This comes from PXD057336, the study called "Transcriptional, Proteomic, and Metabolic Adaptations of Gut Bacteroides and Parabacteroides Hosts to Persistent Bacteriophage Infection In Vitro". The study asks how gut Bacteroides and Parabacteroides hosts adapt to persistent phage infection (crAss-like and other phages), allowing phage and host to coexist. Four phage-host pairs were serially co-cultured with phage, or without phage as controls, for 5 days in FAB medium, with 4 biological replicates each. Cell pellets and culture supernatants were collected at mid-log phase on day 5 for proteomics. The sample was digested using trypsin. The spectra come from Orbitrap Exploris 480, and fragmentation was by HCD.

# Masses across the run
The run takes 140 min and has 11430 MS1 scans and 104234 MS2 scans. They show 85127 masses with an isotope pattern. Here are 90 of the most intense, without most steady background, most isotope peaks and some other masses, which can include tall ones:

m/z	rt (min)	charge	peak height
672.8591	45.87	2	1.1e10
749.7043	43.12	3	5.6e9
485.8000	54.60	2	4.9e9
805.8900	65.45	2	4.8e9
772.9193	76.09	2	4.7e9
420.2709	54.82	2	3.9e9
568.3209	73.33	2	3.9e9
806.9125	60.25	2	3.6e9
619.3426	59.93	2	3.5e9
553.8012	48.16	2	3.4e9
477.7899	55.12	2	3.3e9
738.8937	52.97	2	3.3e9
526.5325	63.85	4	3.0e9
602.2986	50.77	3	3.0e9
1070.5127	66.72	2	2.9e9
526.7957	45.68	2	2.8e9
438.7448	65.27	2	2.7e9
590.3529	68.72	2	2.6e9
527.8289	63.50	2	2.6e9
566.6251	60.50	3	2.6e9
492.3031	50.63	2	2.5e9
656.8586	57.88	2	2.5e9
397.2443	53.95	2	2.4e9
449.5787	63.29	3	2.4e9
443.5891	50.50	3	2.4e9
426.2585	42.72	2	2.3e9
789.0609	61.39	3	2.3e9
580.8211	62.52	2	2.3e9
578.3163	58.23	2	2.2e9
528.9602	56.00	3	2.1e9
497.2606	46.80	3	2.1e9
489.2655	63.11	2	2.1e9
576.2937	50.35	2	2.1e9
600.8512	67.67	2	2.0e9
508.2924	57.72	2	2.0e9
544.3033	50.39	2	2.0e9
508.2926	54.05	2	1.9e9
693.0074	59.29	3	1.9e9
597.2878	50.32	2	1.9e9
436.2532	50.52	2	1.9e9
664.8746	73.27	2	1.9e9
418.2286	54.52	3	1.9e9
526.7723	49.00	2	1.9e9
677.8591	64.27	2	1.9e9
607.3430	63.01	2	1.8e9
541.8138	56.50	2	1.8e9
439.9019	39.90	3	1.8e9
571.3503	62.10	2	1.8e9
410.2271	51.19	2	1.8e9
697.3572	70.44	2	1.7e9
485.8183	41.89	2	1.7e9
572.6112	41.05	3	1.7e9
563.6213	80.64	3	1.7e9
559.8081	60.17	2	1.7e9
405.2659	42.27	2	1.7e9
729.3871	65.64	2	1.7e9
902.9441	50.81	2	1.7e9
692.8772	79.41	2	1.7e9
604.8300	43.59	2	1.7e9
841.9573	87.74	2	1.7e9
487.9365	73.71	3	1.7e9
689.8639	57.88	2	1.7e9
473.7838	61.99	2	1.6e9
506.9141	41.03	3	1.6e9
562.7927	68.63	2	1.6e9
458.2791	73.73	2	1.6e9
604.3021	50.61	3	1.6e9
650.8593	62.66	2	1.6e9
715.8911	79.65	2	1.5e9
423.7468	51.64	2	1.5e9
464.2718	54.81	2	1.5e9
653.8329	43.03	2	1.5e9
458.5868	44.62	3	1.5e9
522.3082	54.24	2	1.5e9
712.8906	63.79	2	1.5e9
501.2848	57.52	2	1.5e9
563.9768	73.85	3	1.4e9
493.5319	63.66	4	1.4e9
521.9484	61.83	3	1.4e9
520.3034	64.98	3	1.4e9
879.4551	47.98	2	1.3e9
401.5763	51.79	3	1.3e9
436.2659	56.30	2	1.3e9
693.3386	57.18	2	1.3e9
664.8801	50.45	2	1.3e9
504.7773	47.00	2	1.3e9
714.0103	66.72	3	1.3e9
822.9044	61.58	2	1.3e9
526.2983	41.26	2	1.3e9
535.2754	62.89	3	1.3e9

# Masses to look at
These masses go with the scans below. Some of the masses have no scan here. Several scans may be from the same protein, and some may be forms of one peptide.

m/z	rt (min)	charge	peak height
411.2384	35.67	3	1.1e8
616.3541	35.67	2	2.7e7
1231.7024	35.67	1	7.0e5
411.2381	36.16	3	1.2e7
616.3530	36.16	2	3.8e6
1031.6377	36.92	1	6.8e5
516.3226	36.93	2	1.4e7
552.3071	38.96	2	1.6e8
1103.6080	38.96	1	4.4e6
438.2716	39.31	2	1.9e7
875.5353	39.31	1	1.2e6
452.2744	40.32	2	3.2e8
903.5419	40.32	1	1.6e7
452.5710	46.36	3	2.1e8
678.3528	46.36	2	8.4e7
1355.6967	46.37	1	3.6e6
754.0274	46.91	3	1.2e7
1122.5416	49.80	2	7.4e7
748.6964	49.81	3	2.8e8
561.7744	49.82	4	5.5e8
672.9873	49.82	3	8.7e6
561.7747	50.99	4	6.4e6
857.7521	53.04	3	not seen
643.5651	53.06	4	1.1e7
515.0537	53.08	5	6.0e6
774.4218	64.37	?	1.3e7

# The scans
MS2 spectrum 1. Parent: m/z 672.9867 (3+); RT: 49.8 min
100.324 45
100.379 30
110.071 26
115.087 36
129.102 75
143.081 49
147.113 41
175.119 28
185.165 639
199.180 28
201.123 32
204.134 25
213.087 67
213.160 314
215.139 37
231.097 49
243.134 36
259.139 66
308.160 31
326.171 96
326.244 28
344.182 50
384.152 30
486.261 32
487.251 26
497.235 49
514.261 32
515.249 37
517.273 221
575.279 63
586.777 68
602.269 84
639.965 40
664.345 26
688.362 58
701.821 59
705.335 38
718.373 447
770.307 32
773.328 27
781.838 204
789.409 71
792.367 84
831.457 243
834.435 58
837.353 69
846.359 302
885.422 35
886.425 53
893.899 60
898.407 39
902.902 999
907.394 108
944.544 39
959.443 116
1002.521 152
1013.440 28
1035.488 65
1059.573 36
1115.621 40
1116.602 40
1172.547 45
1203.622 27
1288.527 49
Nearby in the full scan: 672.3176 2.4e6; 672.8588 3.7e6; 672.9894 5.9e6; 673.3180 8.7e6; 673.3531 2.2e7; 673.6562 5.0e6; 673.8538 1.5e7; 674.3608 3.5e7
Suggested sequence: VILEC[+57.0215]TEHKDSGMPGTSR (0.99)
Labelled peaks: 110.071 H immonium | 175.119 y1 | 185.165 a2 | 213.087 int(TE-H2O) | 213.160 b2 | 215.139 int(LE-CO) | 231.097 int(TE) | 243.134 int(LE) | 259.139 y5 2+ | 326.244 b3 | 517.273 y5 | 586.777 y11 2+ | 602.269 y16 3+ | 639.965 y17 3+ | 701.821 y13 2+ | 705.335 y7 | 773.328 y14-NH3 2+ | 781.838 y14 2+ | 792.367 y8 | 837.353 y15-H2O 2+ | 846.359 y15 2+ | 893.899 y16-H2O 2+ | 902.902 y16 2+ | 907.394 y9 | 959.443 y17 2+ | 1035.488 y10 | 1172.547 y11

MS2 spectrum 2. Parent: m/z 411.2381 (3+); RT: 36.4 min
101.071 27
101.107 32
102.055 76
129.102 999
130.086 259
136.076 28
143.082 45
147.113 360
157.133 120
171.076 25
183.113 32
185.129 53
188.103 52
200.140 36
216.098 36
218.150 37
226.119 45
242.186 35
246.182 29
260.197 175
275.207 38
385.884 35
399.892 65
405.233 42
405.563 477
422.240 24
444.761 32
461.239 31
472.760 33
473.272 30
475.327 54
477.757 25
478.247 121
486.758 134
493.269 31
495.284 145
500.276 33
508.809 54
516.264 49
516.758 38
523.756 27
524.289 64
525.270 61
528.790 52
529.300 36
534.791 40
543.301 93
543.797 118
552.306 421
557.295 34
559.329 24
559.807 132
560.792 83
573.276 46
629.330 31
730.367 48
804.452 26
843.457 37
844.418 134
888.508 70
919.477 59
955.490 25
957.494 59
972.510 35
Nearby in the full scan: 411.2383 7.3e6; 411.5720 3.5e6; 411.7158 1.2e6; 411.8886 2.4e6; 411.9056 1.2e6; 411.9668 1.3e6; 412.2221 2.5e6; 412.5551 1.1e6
Suggested sequence: KNTTERLELK (0.99)
Labelled peaks: 101.107 a1 | 102.055 E immonium | 129.102 y1-H2O | 130.086 y1-NH3 | 147.113 y1 | 188.103 int(NT-CO) | 216.098 int(NT) | 226.119 b2-NH3 | 242.186 y2-H2O | 260.197 y2 | 405.233 precursor-H2O 3+ | 405.563 precursor-NH3 3+ | 422.240 b7 2+ | 444.761 y7 2+ | 477.757 b8-H2O 2+ | 478.247 b8-NH3 2+ | 486.758 b8 2+ | 495.284 y8 2+ | 534.791 b9-NH3 2+ | 543.301 b9 2+ | 543.797 y9-NH3 2+ | 552.306 y9 2+ | 888.508 y7 | 955.490 b8-NH3 | 972.510 b8

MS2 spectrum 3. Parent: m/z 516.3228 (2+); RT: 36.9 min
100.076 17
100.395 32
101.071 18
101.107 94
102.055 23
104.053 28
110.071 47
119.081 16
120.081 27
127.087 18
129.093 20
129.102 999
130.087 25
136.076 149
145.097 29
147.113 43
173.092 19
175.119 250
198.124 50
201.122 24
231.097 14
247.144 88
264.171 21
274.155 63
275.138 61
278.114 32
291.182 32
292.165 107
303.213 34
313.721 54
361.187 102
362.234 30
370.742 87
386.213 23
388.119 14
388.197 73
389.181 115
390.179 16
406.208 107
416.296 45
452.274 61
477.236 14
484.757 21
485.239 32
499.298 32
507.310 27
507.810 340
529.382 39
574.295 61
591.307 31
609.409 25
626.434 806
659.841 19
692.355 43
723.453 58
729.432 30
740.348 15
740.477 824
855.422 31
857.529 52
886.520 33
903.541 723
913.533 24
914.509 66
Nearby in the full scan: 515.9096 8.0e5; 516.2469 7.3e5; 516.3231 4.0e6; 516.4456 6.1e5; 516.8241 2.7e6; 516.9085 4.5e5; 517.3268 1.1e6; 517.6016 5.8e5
Suggested sequence: KYNPILKR (0.99)
Labelled peaks: 101.107 a1 | 136.076 Y immonium | 175.119 y1 | 264.171 a2 | 274.155 b2-H2O | 275.138 b2-NH3 | 278.114 int(YN) | 292.165 b2 | 303.213 y2 | 313.721 y5 2+ | 370.742 y6 2+ | 388.197 b3-H2O | 389.181 b3-NH3 | 406.208 b3 | 416.296 y3 | 452.274 y7 2+ | 507.810 precursor-NH3 2+ | 529.382 y4 | 609.409 y5-NH3 | 626.434 y5 | 723.453 y6-NH3 | 729.432 b6 | 740.477 y6 | 857.529 b7 | 886.520 y7-NH3 | 903.541 y7

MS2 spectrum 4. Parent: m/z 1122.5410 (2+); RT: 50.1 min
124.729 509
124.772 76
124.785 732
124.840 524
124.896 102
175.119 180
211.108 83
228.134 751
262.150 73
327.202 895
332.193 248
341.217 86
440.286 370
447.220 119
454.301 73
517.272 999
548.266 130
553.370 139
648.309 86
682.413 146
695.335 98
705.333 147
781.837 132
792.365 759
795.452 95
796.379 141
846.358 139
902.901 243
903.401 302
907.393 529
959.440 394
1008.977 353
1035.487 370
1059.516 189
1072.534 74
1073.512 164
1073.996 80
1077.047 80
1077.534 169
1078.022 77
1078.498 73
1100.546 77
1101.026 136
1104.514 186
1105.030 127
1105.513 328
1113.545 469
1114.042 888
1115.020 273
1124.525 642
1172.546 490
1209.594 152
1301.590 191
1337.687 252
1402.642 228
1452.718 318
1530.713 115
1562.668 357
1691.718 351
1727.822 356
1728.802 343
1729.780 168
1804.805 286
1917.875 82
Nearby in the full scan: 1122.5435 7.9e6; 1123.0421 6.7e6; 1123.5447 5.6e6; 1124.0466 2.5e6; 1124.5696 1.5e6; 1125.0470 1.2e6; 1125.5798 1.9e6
Relative to scan 1, the neutral mass is about 227.13 Da heavier. The two peak together, so the shorter may have broken off the longer in the ion source. Recurring here: scan 1's y8, y9, y10, y11, y14 2+, y15 2+, y16 2+ and y17 2+. Shifted by that mass: scan 1's b2 to 440.286 (b4 here), b3 to 553.370 (b5 here).
Suggested sequence: VQVILEC[+57.0215]TEHKDSGMPGTSR (0.99)
Labelled peaks: 175.119 y1 | 211.108 b2-NH3 | 228.134 b2 | 262.150 y2 | 327.202 b3 | 341.217 int(QVI) | 440.286 b4 | 454.301 int(QVIL) | 517.272 y5 | 553.370 b5 | 648.309 y6 | 682.413 b6 | 705.333 y7 | 781.837 y14 2+ | 792.365 y8 | 846.358 y15 2+ | 902.901 y16 2+ | 903.401 y16 2+ isotope | 907.393 y9 | 959.440 y17 2+ | 1008.977 y18 2+ | 1035.487 y10 | 1072.534 b9 | 1172.546 y11 | 1209.594 b10 | 1301.590 y12 | 1337.687 b11 | 1402.642 y13 | 1452.718 b12 | 1562.668 y14 | 1691.718 y15 | 1727.822 b15 | 1804.805 y16 | 1917.875 y17

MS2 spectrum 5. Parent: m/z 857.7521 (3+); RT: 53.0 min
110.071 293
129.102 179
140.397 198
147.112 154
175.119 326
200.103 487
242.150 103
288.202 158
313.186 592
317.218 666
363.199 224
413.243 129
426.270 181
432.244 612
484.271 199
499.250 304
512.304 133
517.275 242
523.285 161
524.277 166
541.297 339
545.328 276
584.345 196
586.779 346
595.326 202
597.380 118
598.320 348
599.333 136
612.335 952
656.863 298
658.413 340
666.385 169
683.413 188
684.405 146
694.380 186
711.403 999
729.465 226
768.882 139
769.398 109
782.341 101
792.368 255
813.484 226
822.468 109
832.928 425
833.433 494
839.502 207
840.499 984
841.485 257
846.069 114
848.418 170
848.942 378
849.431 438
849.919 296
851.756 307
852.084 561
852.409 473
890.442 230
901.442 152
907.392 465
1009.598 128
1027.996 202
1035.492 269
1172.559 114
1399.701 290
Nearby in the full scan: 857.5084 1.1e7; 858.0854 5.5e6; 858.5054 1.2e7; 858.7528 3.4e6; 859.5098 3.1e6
Compared with scan 4, this peptide measures about 327.17 Da heavier. Shared peaks include that scan's y1, y5, y8, y9, y10 and y11. Shifted by that mass: that scan's b9 to 1399.701 (b12 here).
Suggested sequence: GNRVQVILEC[+57.0215]TEHKDSGMPGTSR (0.90)
Labelled peaks: 110.071 H immonium | 175.119 y1 | 363.199 y3 | 517.275 y5 | 586.779 y11 2+ | 768.882 b13 2+ | 792.368 y8 | 832.928 b14 2+ | 833.433 b14 2+ isotope | 851.756 precursor-H2O 3+ | 852.084 precursor-NH3 3+ | 890.442 b15 2+ | 907.392 y9 | 1027.996 b18 2+ | 1035.492 y10 | 1172.559 y11 | 1399.701 b12

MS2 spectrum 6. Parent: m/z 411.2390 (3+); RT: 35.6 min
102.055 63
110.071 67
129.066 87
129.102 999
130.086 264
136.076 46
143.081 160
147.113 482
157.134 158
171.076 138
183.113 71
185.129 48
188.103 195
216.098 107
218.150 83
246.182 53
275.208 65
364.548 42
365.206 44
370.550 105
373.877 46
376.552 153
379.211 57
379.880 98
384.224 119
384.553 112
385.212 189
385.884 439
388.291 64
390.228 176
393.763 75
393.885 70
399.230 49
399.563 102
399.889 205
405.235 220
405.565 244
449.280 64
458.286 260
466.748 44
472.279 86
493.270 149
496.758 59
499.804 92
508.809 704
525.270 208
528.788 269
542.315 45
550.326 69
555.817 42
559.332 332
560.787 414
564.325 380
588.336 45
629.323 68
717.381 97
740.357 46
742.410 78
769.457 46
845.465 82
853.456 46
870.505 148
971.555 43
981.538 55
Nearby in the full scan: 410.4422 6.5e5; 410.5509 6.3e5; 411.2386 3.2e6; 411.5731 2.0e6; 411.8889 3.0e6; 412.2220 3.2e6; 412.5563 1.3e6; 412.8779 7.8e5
Suggested sequence: NTTERLELKK (0.99)
Labelled peaks: 102.055 E immonium | 129.102 y1-H2O | 130.086 y1-NH3 | 147.113 y1 | 188.103 a2 | 216.098 b2 | 275.208 y2 | 388.291 y3 | 393.763 y6 2+ | 405.235 precursor-H2O 3+ | 405.565 precursor-NH3 3+ | 449.280 y7-H2O 2+ | 458.286 y7 2+ | 499.804 y8-H2O 2+ | 508.809 y8 2+ | 550.326 y9-H2O 2+ | 559.332 y9 2+

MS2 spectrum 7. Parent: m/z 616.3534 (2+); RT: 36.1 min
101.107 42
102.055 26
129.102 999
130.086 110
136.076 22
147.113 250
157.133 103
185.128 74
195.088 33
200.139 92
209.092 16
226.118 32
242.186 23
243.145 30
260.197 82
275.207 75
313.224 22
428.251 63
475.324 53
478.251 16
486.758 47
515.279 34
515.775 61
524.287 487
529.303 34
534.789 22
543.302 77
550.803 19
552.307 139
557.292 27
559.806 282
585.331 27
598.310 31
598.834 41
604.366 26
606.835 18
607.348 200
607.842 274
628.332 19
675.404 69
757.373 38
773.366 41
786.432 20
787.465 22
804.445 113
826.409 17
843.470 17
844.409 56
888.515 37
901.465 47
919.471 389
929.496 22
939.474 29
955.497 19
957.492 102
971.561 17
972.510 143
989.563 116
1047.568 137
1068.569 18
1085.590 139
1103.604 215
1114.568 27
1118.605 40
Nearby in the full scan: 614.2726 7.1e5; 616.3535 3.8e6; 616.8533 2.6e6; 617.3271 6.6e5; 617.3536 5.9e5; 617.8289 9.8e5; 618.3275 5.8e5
Same neutral mass as scan 2, in a different charge state and at about the same time. Recurring here: that scan's b8, b8 2+, b9 2+, y1, y2, y7 and y9 2+.
Suggested sequence: KNTTERLELK (0.99)
Labelled peaks: 101.107 a1 | 102.055 E immonium | 129.102 y1-H2O | 130.086 y1-NH3 | 147.113 y1 | 226.118 b2-NH3 | 242.186 y2-H2O | 243.145 b2 | 260.197 y2 | 478.251 b8-NH3 2+ | 486.758 b8 2+ | 534.789 b9-NH3 2+ | 543.302 b9 2+ | 552.307 y9 2+ | 607.348 precursor-H2O 2+ | 607.842 precursor-NH3 2+ | 787.465 y6 | 843.470 b7 | 888.515 y7 | 972.510 b8 | 989.563 y8 | 1068.569 b9-NH3 | 1085.590 b9 | 1103.604 y9

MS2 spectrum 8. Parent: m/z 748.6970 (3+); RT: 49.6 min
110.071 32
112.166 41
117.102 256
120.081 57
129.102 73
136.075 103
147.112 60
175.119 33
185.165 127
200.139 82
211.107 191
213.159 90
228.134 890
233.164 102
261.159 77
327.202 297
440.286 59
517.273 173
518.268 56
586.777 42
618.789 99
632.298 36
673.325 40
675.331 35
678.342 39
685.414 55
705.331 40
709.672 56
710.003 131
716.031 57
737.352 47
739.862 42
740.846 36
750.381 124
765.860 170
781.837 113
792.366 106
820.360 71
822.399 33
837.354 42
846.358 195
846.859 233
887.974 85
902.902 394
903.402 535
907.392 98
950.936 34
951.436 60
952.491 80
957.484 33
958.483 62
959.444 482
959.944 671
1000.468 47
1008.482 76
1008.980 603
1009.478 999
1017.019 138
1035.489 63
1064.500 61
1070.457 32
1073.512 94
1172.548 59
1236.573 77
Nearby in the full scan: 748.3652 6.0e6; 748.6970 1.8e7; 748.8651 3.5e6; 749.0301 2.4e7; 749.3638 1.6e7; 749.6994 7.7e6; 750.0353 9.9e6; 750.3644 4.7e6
The same neutral mass as scan 4, at another charge and at about the same time. Recurring here: scan 4's y9, y10, y11, y14 2+, y15 2+, y16 2+, y17 2+ and y18 2+.
Suggested sequence: VQVILEC[+57.0215]TEHKDSGMPGTSR (0.99)
Labelled peaks: 110.071 H immonium | 175.119 y1 | 185.165 int(VI-CO) | 200.139 a2 | 211.107 b2-NH3 | 213.159 int(VI) | 228.134 b2 | 327.202 b3 | 440.286 b4 | 517.273 y5 | 586.777 y11 2+ | 705.331 y7 | 781.837 y14 2+ | 792.366 y8 | 837.354 y15-H2O 2+ | 846.358 y15 2+ | 846.859 y15 2+ isotope | 902.902 y16 2+ | 903.402 y16 2+ isotope | 907.392 y9 | 950.936 y17-NH3 2+ | 951.436 y17-NH3 2+ isotope | 959.444 y17 2+ | 959.944 y17 2+ isotope | 1000.468 y18-NH3 2+ | 1008.980 y18 2+ | 1009.478 y18 2+ isotope | 1035.489 y10 | 1064.500 y19-NH3 2+ | 1172.548 y11

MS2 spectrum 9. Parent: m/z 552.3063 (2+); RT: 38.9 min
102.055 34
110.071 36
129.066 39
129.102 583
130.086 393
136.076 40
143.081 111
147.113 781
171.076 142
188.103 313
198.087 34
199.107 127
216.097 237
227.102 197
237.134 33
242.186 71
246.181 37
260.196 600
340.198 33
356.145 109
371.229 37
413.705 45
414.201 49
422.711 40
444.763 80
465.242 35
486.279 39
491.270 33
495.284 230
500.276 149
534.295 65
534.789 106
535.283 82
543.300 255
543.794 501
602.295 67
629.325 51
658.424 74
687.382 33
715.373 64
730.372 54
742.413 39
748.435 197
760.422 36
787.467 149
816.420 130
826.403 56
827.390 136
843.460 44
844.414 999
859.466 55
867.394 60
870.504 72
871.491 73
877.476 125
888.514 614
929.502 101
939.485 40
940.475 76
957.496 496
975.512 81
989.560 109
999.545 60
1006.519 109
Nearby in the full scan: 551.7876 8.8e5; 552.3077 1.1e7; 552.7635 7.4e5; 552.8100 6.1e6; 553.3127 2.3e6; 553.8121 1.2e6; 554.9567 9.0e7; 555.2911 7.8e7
Relative to scan 7, the neutral mass is about 128.09 Da lighter. The peaks in common include scan 7's y1, y2, y6, y7 and y8. Moved by the same mass, divided by the ion's charge: that scan's b7 to 715.373 (b6 here), b8 to 844.414 (b7 here), b8 2+ to 422.711 (b7 2+ here), b9 to 957.496 (b8 here).
Suggested sequence: NTTERLELK (0.99)
Labelled peaks: 102.055 E immonium | 129.102 y1-H2O | 130.086 y1-NH3 | 147.113 y1 | 188.103 a2 | 198.087 b2-H2O | 216.097 b2 | 242.186 y2-H2O | 260.196 y2 | 371.229 y3-H2O | 413.705 b7-H2O 2+ | 414.201 b7-NH3 2+ | 422.711 b7 2+ | 444.763 y7 2+ | 486.279 y8-H2O 2+ | 495.284 y8 2+ | 543.300 precursor-H2O 2+ | 543.794 precursor-NH3 2+ | 658.424 y5 | 687.382 a6 | 715.373 b6 | 787.467 y6 | 816.420 a7 | 826.403 b7-H2O | 827.390 b7-NH3 | 844.414 b7 | 870.504 y7-H2O | 871.491 y7-NH3 | 888.514 y7 | 929.502 a8 | 939.485 b8-H2O | 940.475 b8-NH3 | 957.496 b8 | 989.560 y8

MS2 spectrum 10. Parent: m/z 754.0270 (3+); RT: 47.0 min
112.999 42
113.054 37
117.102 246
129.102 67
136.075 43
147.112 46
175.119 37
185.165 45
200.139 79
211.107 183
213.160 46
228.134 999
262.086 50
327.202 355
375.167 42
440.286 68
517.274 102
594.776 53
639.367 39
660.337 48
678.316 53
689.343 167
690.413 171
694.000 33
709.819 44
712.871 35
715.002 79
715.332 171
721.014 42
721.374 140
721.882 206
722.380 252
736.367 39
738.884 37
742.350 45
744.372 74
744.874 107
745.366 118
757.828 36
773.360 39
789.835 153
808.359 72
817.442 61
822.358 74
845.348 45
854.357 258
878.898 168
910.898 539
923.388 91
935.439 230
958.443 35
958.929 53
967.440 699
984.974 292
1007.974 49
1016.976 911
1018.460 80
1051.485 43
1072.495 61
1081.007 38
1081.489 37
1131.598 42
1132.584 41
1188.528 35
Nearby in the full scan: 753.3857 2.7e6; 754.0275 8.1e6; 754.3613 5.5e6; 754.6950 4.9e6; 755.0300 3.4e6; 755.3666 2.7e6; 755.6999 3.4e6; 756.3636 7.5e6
Compared with scan 8, the neutral mass is about 15.99 Da heavier. Recurring here: scan 8's b2, b3, b4, y1 and y5. Shifted by that mass, divided by the ion's charge: scan 8's y8 to 808.359, y9 to 923.388, y10 to 1051.485, y11 2+ to 594.776, y14 2+ to 789.835.
Suggested sequence: VQVILEC[+57.0215]TEHKDSGM[+15.9949]PGTSR (0.99)
Labelled peaks: 175.119 y1 | 185.165 int(VI-CO) | 200.139 a2 | 211.107 b2-NH3 | 213.160 int(VI) | 228.134 b2 | 327.202 b3 | 440.286 b4 | 517.274 y5 | 594.776 y11 2+ | 660.337 b11-H2O 2+ | 678.316 y18 3+ | 709.819 y13 2+ | 789.835 y14 2+ | 808.359 y8 | 822.358 y15-CH4SO 2+ | 845.348 y15-H2O 2+ | 854.357 y15 2+ | 878.898 y16-CH4SO 2+ | 910.898 y16 2+ | 923.388 y9 | 935.439 y17-CH4SO 2+ | 958.443 y17-H2O 2+ | 958.929 y17-NH3 2+ | 967.440 y17 2+ | 984.974 y18-CH4SO 2+ | 1007.974 y18-H2O 2+ | 1016.976 y18 2+ | 1051.485 y10 | 1072.495 y19-NH3 2+ | 1081.007 y19 2+
Likely interfering peptide: M[+15.9949]NLSNLKPAEGSTK, 2+, precursor 753.39. Ions: 147.112 y1 | 262.086 b2 | 375.167 b3 | 689.343 y7 | 817.442 y8 | 1131.598 y11

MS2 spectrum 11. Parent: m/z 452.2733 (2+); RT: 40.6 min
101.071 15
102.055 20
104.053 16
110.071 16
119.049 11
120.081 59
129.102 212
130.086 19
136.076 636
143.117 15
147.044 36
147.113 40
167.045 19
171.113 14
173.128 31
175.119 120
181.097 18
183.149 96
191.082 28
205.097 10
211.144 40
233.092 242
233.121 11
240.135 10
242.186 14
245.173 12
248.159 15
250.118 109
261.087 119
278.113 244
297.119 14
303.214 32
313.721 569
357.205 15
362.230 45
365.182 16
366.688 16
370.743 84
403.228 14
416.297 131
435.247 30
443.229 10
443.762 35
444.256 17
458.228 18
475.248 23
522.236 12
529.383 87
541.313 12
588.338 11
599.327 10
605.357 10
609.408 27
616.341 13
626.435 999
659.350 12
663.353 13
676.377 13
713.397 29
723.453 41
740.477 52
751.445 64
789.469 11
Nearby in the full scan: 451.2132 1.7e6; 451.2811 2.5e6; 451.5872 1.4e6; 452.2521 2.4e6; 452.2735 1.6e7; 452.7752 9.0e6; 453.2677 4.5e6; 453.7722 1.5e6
Relative to scan 3, the neutral mass is about 128.10 Da lighter. Shared peaks include scan 3's y1, y2, y3, y4, y5, y5 2+, y6 and y6 2+. Shifted by that mass: that scan's b3 to 278.113 (b2 here).
Suggested sequence: YNPILKR (0.99)
Labelled peaks: 136.076 Y immonium | 175.119 y1 | 183.149 int(PI-CO) | 211.144 int(PI) | 242.186 int(LK) | 250.118 a2 | 261.087 b2-NH3 | 278.113 b2 | 303.214 y2 | 313.721 y5 2+ | 362.230 y6-NH3 2+ | 370.743 y6 2+ | 416.297 y3 | 443.762 precursor-NH3 2+ | 529.383 y4 | 609.408 y5-NH3 | 626.435 y5 | 723.453 y6-NH3 | 740.477 y6

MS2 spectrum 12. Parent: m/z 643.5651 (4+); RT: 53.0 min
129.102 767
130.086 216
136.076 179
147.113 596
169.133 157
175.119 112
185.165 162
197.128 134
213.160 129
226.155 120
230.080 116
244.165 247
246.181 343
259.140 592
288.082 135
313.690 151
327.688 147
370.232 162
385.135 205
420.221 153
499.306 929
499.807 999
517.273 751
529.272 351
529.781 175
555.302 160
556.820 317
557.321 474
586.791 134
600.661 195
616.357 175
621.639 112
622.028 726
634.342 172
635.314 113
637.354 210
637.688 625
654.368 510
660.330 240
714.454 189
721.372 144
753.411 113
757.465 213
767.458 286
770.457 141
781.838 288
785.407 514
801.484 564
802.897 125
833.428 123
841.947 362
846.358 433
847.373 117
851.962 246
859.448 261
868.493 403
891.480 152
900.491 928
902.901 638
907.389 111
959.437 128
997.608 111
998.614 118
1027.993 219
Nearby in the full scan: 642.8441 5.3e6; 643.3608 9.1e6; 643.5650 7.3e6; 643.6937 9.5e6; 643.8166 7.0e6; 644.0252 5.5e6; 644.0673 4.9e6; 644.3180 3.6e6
The same neutral mass as scan 5, at another charge and at about the same time. Recurring here: that scan's b18 2+, y1, y5 and y9.
Suggested sequence: GNRVQVILEC[+57.0215]TEHKDSGMPGTSR (0.90)
Labelled peaks: 175.119 y1 | 259.140 y5 2+ | 327.688 b6 2+ | 420.221 y4 | 517.273 y5 | 555.302 b5 | 654.368 b6 | 767.458 b7 | 781.838 y14 2+ | 846.358 y15 2+ | 902.901 y16 2+ | 907.389 y9 | 959.437 y17 2+ | 1027.993 b18 2+

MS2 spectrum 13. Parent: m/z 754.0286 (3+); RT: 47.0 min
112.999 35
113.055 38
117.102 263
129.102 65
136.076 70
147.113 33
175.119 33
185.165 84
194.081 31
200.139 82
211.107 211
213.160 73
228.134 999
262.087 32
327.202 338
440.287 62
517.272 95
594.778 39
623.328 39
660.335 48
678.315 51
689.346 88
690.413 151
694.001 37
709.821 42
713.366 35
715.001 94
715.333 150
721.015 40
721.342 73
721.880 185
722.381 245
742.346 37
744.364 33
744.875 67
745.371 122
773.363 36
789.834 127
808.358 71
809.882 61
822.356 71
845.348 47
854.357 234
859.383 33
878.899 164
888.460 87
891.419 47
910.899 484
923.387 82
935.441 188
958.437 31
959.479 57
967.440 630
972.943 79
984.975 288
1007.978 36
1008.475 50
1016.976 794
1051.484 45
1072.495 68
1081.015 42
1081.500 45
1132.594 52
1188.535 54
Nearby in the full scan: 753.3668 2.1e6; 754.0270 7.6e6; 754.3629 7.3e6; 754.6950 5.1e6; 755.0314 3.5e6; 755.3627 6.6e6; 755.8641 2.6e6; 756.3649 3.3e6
The same precursor as scan 10 and at about the same time. Shared peaks include scan 10's y11 2+, y13 2+, y14 2+, y15 2+, y16 2+, y17 2+, y18 2+ and y18 3+.
Suggested sequence: VQVILEC[+57.0215]TEHKDSGM[+15.9949]PGTSR (0.99)
Labelled peaks: 175.119 y1 | 185.165 int(VI-CO) | 200.139 a2 | 211.107 b2-NH3 | 213.160 int(VI) | 228.134 b2 | 262.087 int(C[+57.0215]T) | 327.202 b3 | 440.287 b4 | 517.272 y5 | 594.778 y11 2+ | 678.315 y18 3+ | 709.821 y13 2+ | 744.364 y8-CH4SO | 789.834 y14 2+ | 808.358 y8 | 822.356 y15-CH4SO 2+ | 845.348 y15-H2O 2+ | 854.357 y15 2+ | 878.899 y16-CH4SO 2+ | 910.899 y16 2+ | 923.387 y9 | 935.441 y17-CH4SO 2+ | 958.437 y17-H2O 2+ | 967.440 y17 2+ | 984.975 y18-CH4SO 2+ | 1007.978 y18-H2O 2+ | 1008.475 y18-H2O 2+ isotope | 1016.976 y18 2+ | 1051.484 y10 | 1072.495 y19-NH3 2+ | 1188.535 y11

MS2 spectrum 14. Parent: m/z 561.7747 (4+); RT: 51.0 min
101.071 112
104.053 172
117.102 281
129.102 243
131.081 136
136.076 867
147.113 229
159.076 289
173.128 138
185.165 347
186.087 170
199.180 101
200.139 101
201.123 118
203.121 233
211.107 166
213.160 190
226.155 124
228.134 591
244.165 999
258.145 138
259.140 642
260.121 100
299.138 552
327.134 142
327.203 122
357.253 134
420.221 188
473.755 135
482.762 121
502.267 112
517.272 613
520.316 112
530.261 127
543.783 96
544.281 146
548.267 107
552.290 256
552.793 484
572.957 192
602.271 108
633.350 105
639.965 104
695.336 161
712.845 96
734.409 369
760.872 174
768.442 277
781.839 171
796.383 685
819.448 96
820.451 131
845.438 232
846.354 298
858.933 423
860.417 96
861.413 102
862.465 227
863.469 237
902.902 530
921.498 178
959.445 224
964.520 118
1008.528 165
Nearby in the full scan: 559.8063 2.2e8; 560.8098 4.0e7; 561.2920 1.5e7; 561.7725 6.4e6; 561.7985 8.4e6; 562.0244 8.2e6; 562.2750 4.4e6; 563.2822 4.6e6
Same neutral mass as scan 8, at another charge. Shared peaks include that scan's b2, b3, y5, y14 2+, y15 2+, y16 2+ and y17 2+.
Suggested sequence: VQVILEC[+57.0215]TEHKDSGMPGTSR (0.90)
Labelled peaks: 101.071 Q immonium | 104.053 M immonium | 200.139 a2 | 211.107 b2-NH3 | 228.134 b2 | 259.140 y5 2+ | 327.203 b3 | 420.221 y4 | 517.272 y5 | 602.271 y16 3+ | 639.965 y17 3+ | 781.839 y14 2+ | 846.354 y15 2+ | 902.902 y16 2+ | 959.445 y17 2+

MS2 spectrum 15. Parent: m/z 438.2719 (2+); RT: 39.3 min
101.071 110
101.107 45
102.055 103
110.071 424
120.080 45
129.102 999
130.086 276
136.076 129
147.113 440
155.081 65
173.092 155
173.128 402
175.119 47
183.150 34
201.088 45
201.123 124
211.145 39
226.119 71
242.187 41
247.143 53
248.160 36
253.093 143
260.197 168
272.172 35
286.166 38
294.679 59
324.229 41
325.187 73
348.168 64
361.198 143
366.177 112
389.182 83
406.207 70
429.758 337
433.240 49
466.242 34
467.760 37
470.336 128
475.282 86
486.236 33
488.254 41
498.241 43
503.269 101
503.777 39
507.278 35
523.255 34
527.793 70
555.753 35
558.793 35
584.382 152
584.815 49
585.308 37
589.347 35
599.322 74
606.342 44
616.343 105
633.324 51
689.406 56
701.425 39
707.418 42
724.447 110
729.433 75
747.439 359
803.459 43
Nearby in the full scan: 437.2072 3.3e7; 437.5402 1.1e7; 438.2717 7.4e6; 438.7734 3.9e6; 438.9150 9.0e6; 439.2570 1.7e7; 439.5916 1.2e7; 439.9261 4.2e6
Against scan 3, the neutral mass is about 156.10 Da lighter. Shared peaks include that scan's b3 and b6. Moved by the same mass: that scan's y2 to 147.113 (y1 here), y3 to 260.197 (y2 here), y5 to 470.336 (y4 here), y6 to 584.382 (y5 here), y7 to 747.439 (y6 here).
Suggested sequence: KYNPILK (0.99)
Labelled peaks: 101.107 a1 | 129.102 y1-H2O | 130.086 y1-NH3 | 136.076 Y immonium | 147.113 y1 | 242.187 y2-H2O | 260.197 y2 | 324.229 int(PIL) | 325.187 int(NPI) | 389.182 b3-NH3 | 406.207 b3 | 429.758 precursor-NH3 2+ | 470.336 y4 | 486.236 b4-NH3 | 488.254 int(YNPI) | 503.269 b4 | 584.382 y5 | 599.322 b5-NH3 | 616.343 b5 | 729.433 b6 | 747.439 y6

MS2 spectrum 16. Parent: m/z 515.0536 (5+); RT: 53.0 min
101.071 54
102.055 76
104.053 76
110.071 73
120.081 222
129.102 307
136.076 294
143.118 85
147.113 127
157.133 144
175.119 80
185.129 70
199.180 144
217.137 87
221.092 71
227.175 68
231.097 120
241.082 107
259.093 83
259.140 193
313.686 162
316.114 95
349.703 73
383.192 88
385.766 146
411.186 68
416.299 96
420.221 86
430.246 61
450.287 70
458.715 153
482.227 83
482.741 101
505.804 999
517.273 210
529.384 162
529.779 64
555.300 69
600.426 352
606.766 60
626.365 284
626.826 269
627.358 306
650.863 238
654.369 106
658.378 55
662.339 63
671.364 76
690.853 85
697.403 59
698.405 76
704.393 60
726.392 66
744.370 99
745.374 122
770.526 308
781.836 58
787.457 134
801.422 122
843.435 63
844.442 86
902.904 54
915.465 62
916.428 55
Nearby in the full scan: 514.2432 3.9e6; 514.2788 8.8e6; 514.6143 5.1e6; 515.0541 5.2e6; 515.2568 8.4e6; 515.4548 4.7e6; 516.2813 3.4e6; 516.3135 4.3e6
The same neutral mass as scan 12, in a different charge state and at about the same time. Shared peaks include that scan's b5, b6, y1, y4, y5, y5 2+, y14 2+ and y16 2+.
Suggested sequence: GNRVQVILEC[+57.0215]TEHKDSGMPGTSR (0.90)
Labelled peaks: 101.071 Q immonium | 102.055 E immonium | 104.053 M immonium | 110.071 H immonium | 175.119 y1 | 259.140 y5 2+ | 420.221 y4 | 517.273 y5 | 555.300 b5 | 626.826 b11-H2O 2+ | 654.369 b6 | 781.836 y14 2+ | 902.904 y16 2+
Likely interfering peptide: GKGAPEGFVAPVTPGR, 3+, precursor 513.95. Ions: 626.365 y6 | 697.403 y7 | 744.370 b8 | 843.435 b9

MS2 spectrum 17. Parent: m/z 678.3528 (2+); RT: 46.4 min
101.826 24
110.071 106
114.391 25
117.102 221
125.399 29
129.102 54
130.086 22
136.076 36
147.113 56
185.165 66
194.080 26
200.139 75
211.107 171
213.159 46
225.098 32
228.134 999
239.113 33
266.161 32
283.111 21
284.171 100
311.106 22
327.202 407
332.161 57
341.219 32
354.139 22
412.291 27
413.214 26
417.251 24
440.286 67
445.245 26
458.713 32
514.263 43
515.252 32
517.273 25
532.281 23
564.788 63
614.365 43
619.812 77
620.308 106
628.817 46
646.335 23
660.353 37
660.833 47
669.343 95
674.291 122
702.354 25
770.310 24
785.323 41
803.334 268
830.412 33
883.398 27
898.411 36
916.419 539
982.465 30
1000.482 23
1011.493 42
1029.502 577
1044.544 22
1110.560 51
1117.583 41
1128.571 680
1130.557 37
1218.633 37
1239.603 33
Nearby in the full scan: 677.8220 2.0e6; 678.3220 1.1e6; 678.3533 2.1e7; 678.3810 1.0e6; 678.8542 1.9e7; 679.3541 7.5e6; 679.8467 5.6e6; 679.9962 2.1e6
Relative to scan 4, the neutral mass is about 888.38 Da lighter. The peaks in common include that scan's b2, b3 and b4. Moved by the same mass: that scan's y10 to 147.113 (y1 here), y11 to 284.171 (y2 here), y12 to 413.214 (y3 here), y13 to 514.263 (y4 here), y14 to 674.291 (y5 here).
Suggested sequence: VQVILEC[+57.0215]TEHK (0.99)
Labelled peaks: 110.071 H immonium | 129.102 y1-H2O | 130.086 y1-NH3 | 147.113 y1 | 185.165 int(VI-CO) | 200.139 a2 | 211.107 b2-NH3 | 213.159 int(VI) | 228.134 b2 | 266.161 y2-H2O | 284.171 y2 | 327.202 b3 | 341.219 int(QVI) | 412.291 a4 | 413.214 y3 | 440.286 b4 | 458.713 y7 2+ | 514.263 y4 | 515.252 y8 2+ | 564.788 y9 2+ | 619.812 y10-H2O 2+ | 620.308 y10-NH3 2+ | 628.817 y10 2+ | 669.343 precursor-H2O 2+ | 674.291 y5 | 785.323 y6-H2O | 803.334 y6 | 898.411 y7-H2O | 916.419 y7 | 1011.493 y8-H2O | 1029.502 y8 | 1110.560 y9-H2O | 1128.571 y9 | 1239.603 y10-NH3

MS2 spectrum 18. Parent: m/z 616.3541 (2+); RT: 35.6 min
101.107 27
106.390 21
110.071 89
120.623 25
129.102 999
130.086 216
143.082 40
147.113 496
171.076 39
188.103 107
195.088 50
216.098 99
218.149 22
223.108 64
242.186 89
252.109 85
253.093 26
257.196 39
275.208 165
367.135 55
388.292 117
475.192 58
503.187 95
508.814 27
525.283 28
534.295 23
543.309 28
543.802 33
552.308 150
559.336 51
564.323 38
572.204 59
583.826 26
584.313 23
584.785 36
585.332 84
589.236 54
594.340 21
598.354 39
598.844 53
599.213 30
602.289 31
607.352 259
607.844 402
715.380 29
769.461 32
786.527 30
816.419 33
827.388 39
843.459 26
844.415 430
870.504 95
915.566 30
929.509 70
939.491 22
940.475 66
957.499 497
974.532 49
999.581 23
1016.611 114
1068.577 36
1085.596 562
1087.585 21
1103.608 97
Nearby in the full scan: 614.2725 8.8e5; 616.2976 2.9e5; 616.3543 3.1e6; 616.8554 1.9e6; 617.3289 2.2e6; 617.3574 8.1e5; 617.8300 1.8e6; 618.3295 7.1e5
Same neutral mass as scan 6, at another charge and at about the same time. Recurring here: scan 6's b2, y1, y2, y3, y8 2+ and y9 2+.
Suggested sequence: NTTERLELKK (0.99)
Labelled peaks: 101.107 K immonium | 129.102 y1-H2O | 130.086 y1-NH3 | 147.113 y1 | 188.103 a2 | 216.098 b2 | 242.186 int(LK) | 257.196 y2-H2O | 275.208 y2 | 388.292 y3 | 508.814 y8 2+ | 534.295 b9-H2O 2+ | 559.336 y9 2+ | 602.289 b5 | 607.352 precursor-H2O 2+ | 607.844 precursor-NH3 2+ | 715.380 b6 | 786.527 y6 | 816.419 a7 | 827.388 b7-NH3 | 844.415 b7 | 915.566 y7 | 929.509 a8 | 939.491 b8-H2O | 940.475 b8-NH3 | 957.499 b8 | 999.581 y8-NH3 | 1016.611 y8 | 1068.577 b9-NH3 | 1085.596 b9

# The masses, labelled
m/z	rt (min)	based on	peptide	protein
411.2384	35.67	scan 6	NTTERLELKK	rpmG
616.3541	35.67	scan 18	NTTERLELKK	rpmG
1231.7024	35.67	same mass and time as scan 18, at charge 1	NTTERLELKK	rpmG
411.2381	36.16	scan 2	KNTTERLELK	rpmG
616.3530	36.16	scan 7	KNTTERLELK	rpmG
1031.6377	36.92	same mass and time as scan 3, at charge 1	KYNPILKR	rpmG
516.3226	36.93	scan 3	KYNPILKR	rpmG
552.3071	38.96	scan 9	NTTERLELK	rpmG
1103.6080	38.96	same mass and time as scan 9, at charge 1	NTTERLELK	rpmG
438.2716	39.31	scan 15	KYNPILK	rpmG
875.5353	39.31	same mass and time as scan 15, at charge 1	KYNPILK	rpmG
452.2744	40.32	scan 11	YNPILKR	rpmG
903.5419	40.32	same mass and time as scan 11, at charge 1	YNPILKR	rpmG
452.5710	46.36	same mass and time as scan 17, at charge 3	VQVILEC[+57.0215]TEHK	rpmG
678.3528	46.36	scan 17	VQVILEC[+57.0215]TEHK	rpmG
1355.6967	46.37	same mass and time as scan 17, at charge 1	VQVILEC[+57.0215]TEHK	rpmG
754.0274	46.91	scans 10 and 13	VQVILEC[+57.0215]TEHKDSGM[+15.9949]PGTSR	rpmG
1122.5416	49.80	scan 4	VQVILEC[+57.0215]TEHKDSGMPGTSR	rpmG
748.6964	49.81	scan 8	VQVILEC[+57.0215]TEHKDSGMPGTSR	rpmG
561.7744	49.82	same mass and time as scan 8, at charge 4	VQVILEC[+57.0215]TEHKDSGMPGTSR	rpmG
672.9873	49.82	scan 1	VILEC[+57.0215]TEHKDSGMPGTSR	rpmG
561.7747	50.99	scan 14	VQVILEC[+57.0215]TEHKDSGMPGTSR	rpmG
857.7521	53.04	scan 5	GNRVQVILEC[+57.0215]TEHKDSGMPGTSR	rpmG
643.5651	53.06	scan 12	GNRVQVILEC[+57.0215]TEHKDSGMPGTSR	rpmG
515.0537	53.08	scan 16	GNRVQVILEC[+57.0215]TEHKDSGMPGTSR	rpmG
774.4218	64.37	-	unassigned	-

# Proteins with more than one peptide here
- Scans 1, 2, 3, 4, 5, 6, 7, 8, 9, 10, 11, 12, 13, 14, 15, 16, 17 and 18: 10 peptides of Large ribosomal subunit protein bL33 (rpmG, A0A139KQJ9, Bacteroides intestinalis). These scans cover residues 7-29 and 37-54 of its 62 residues.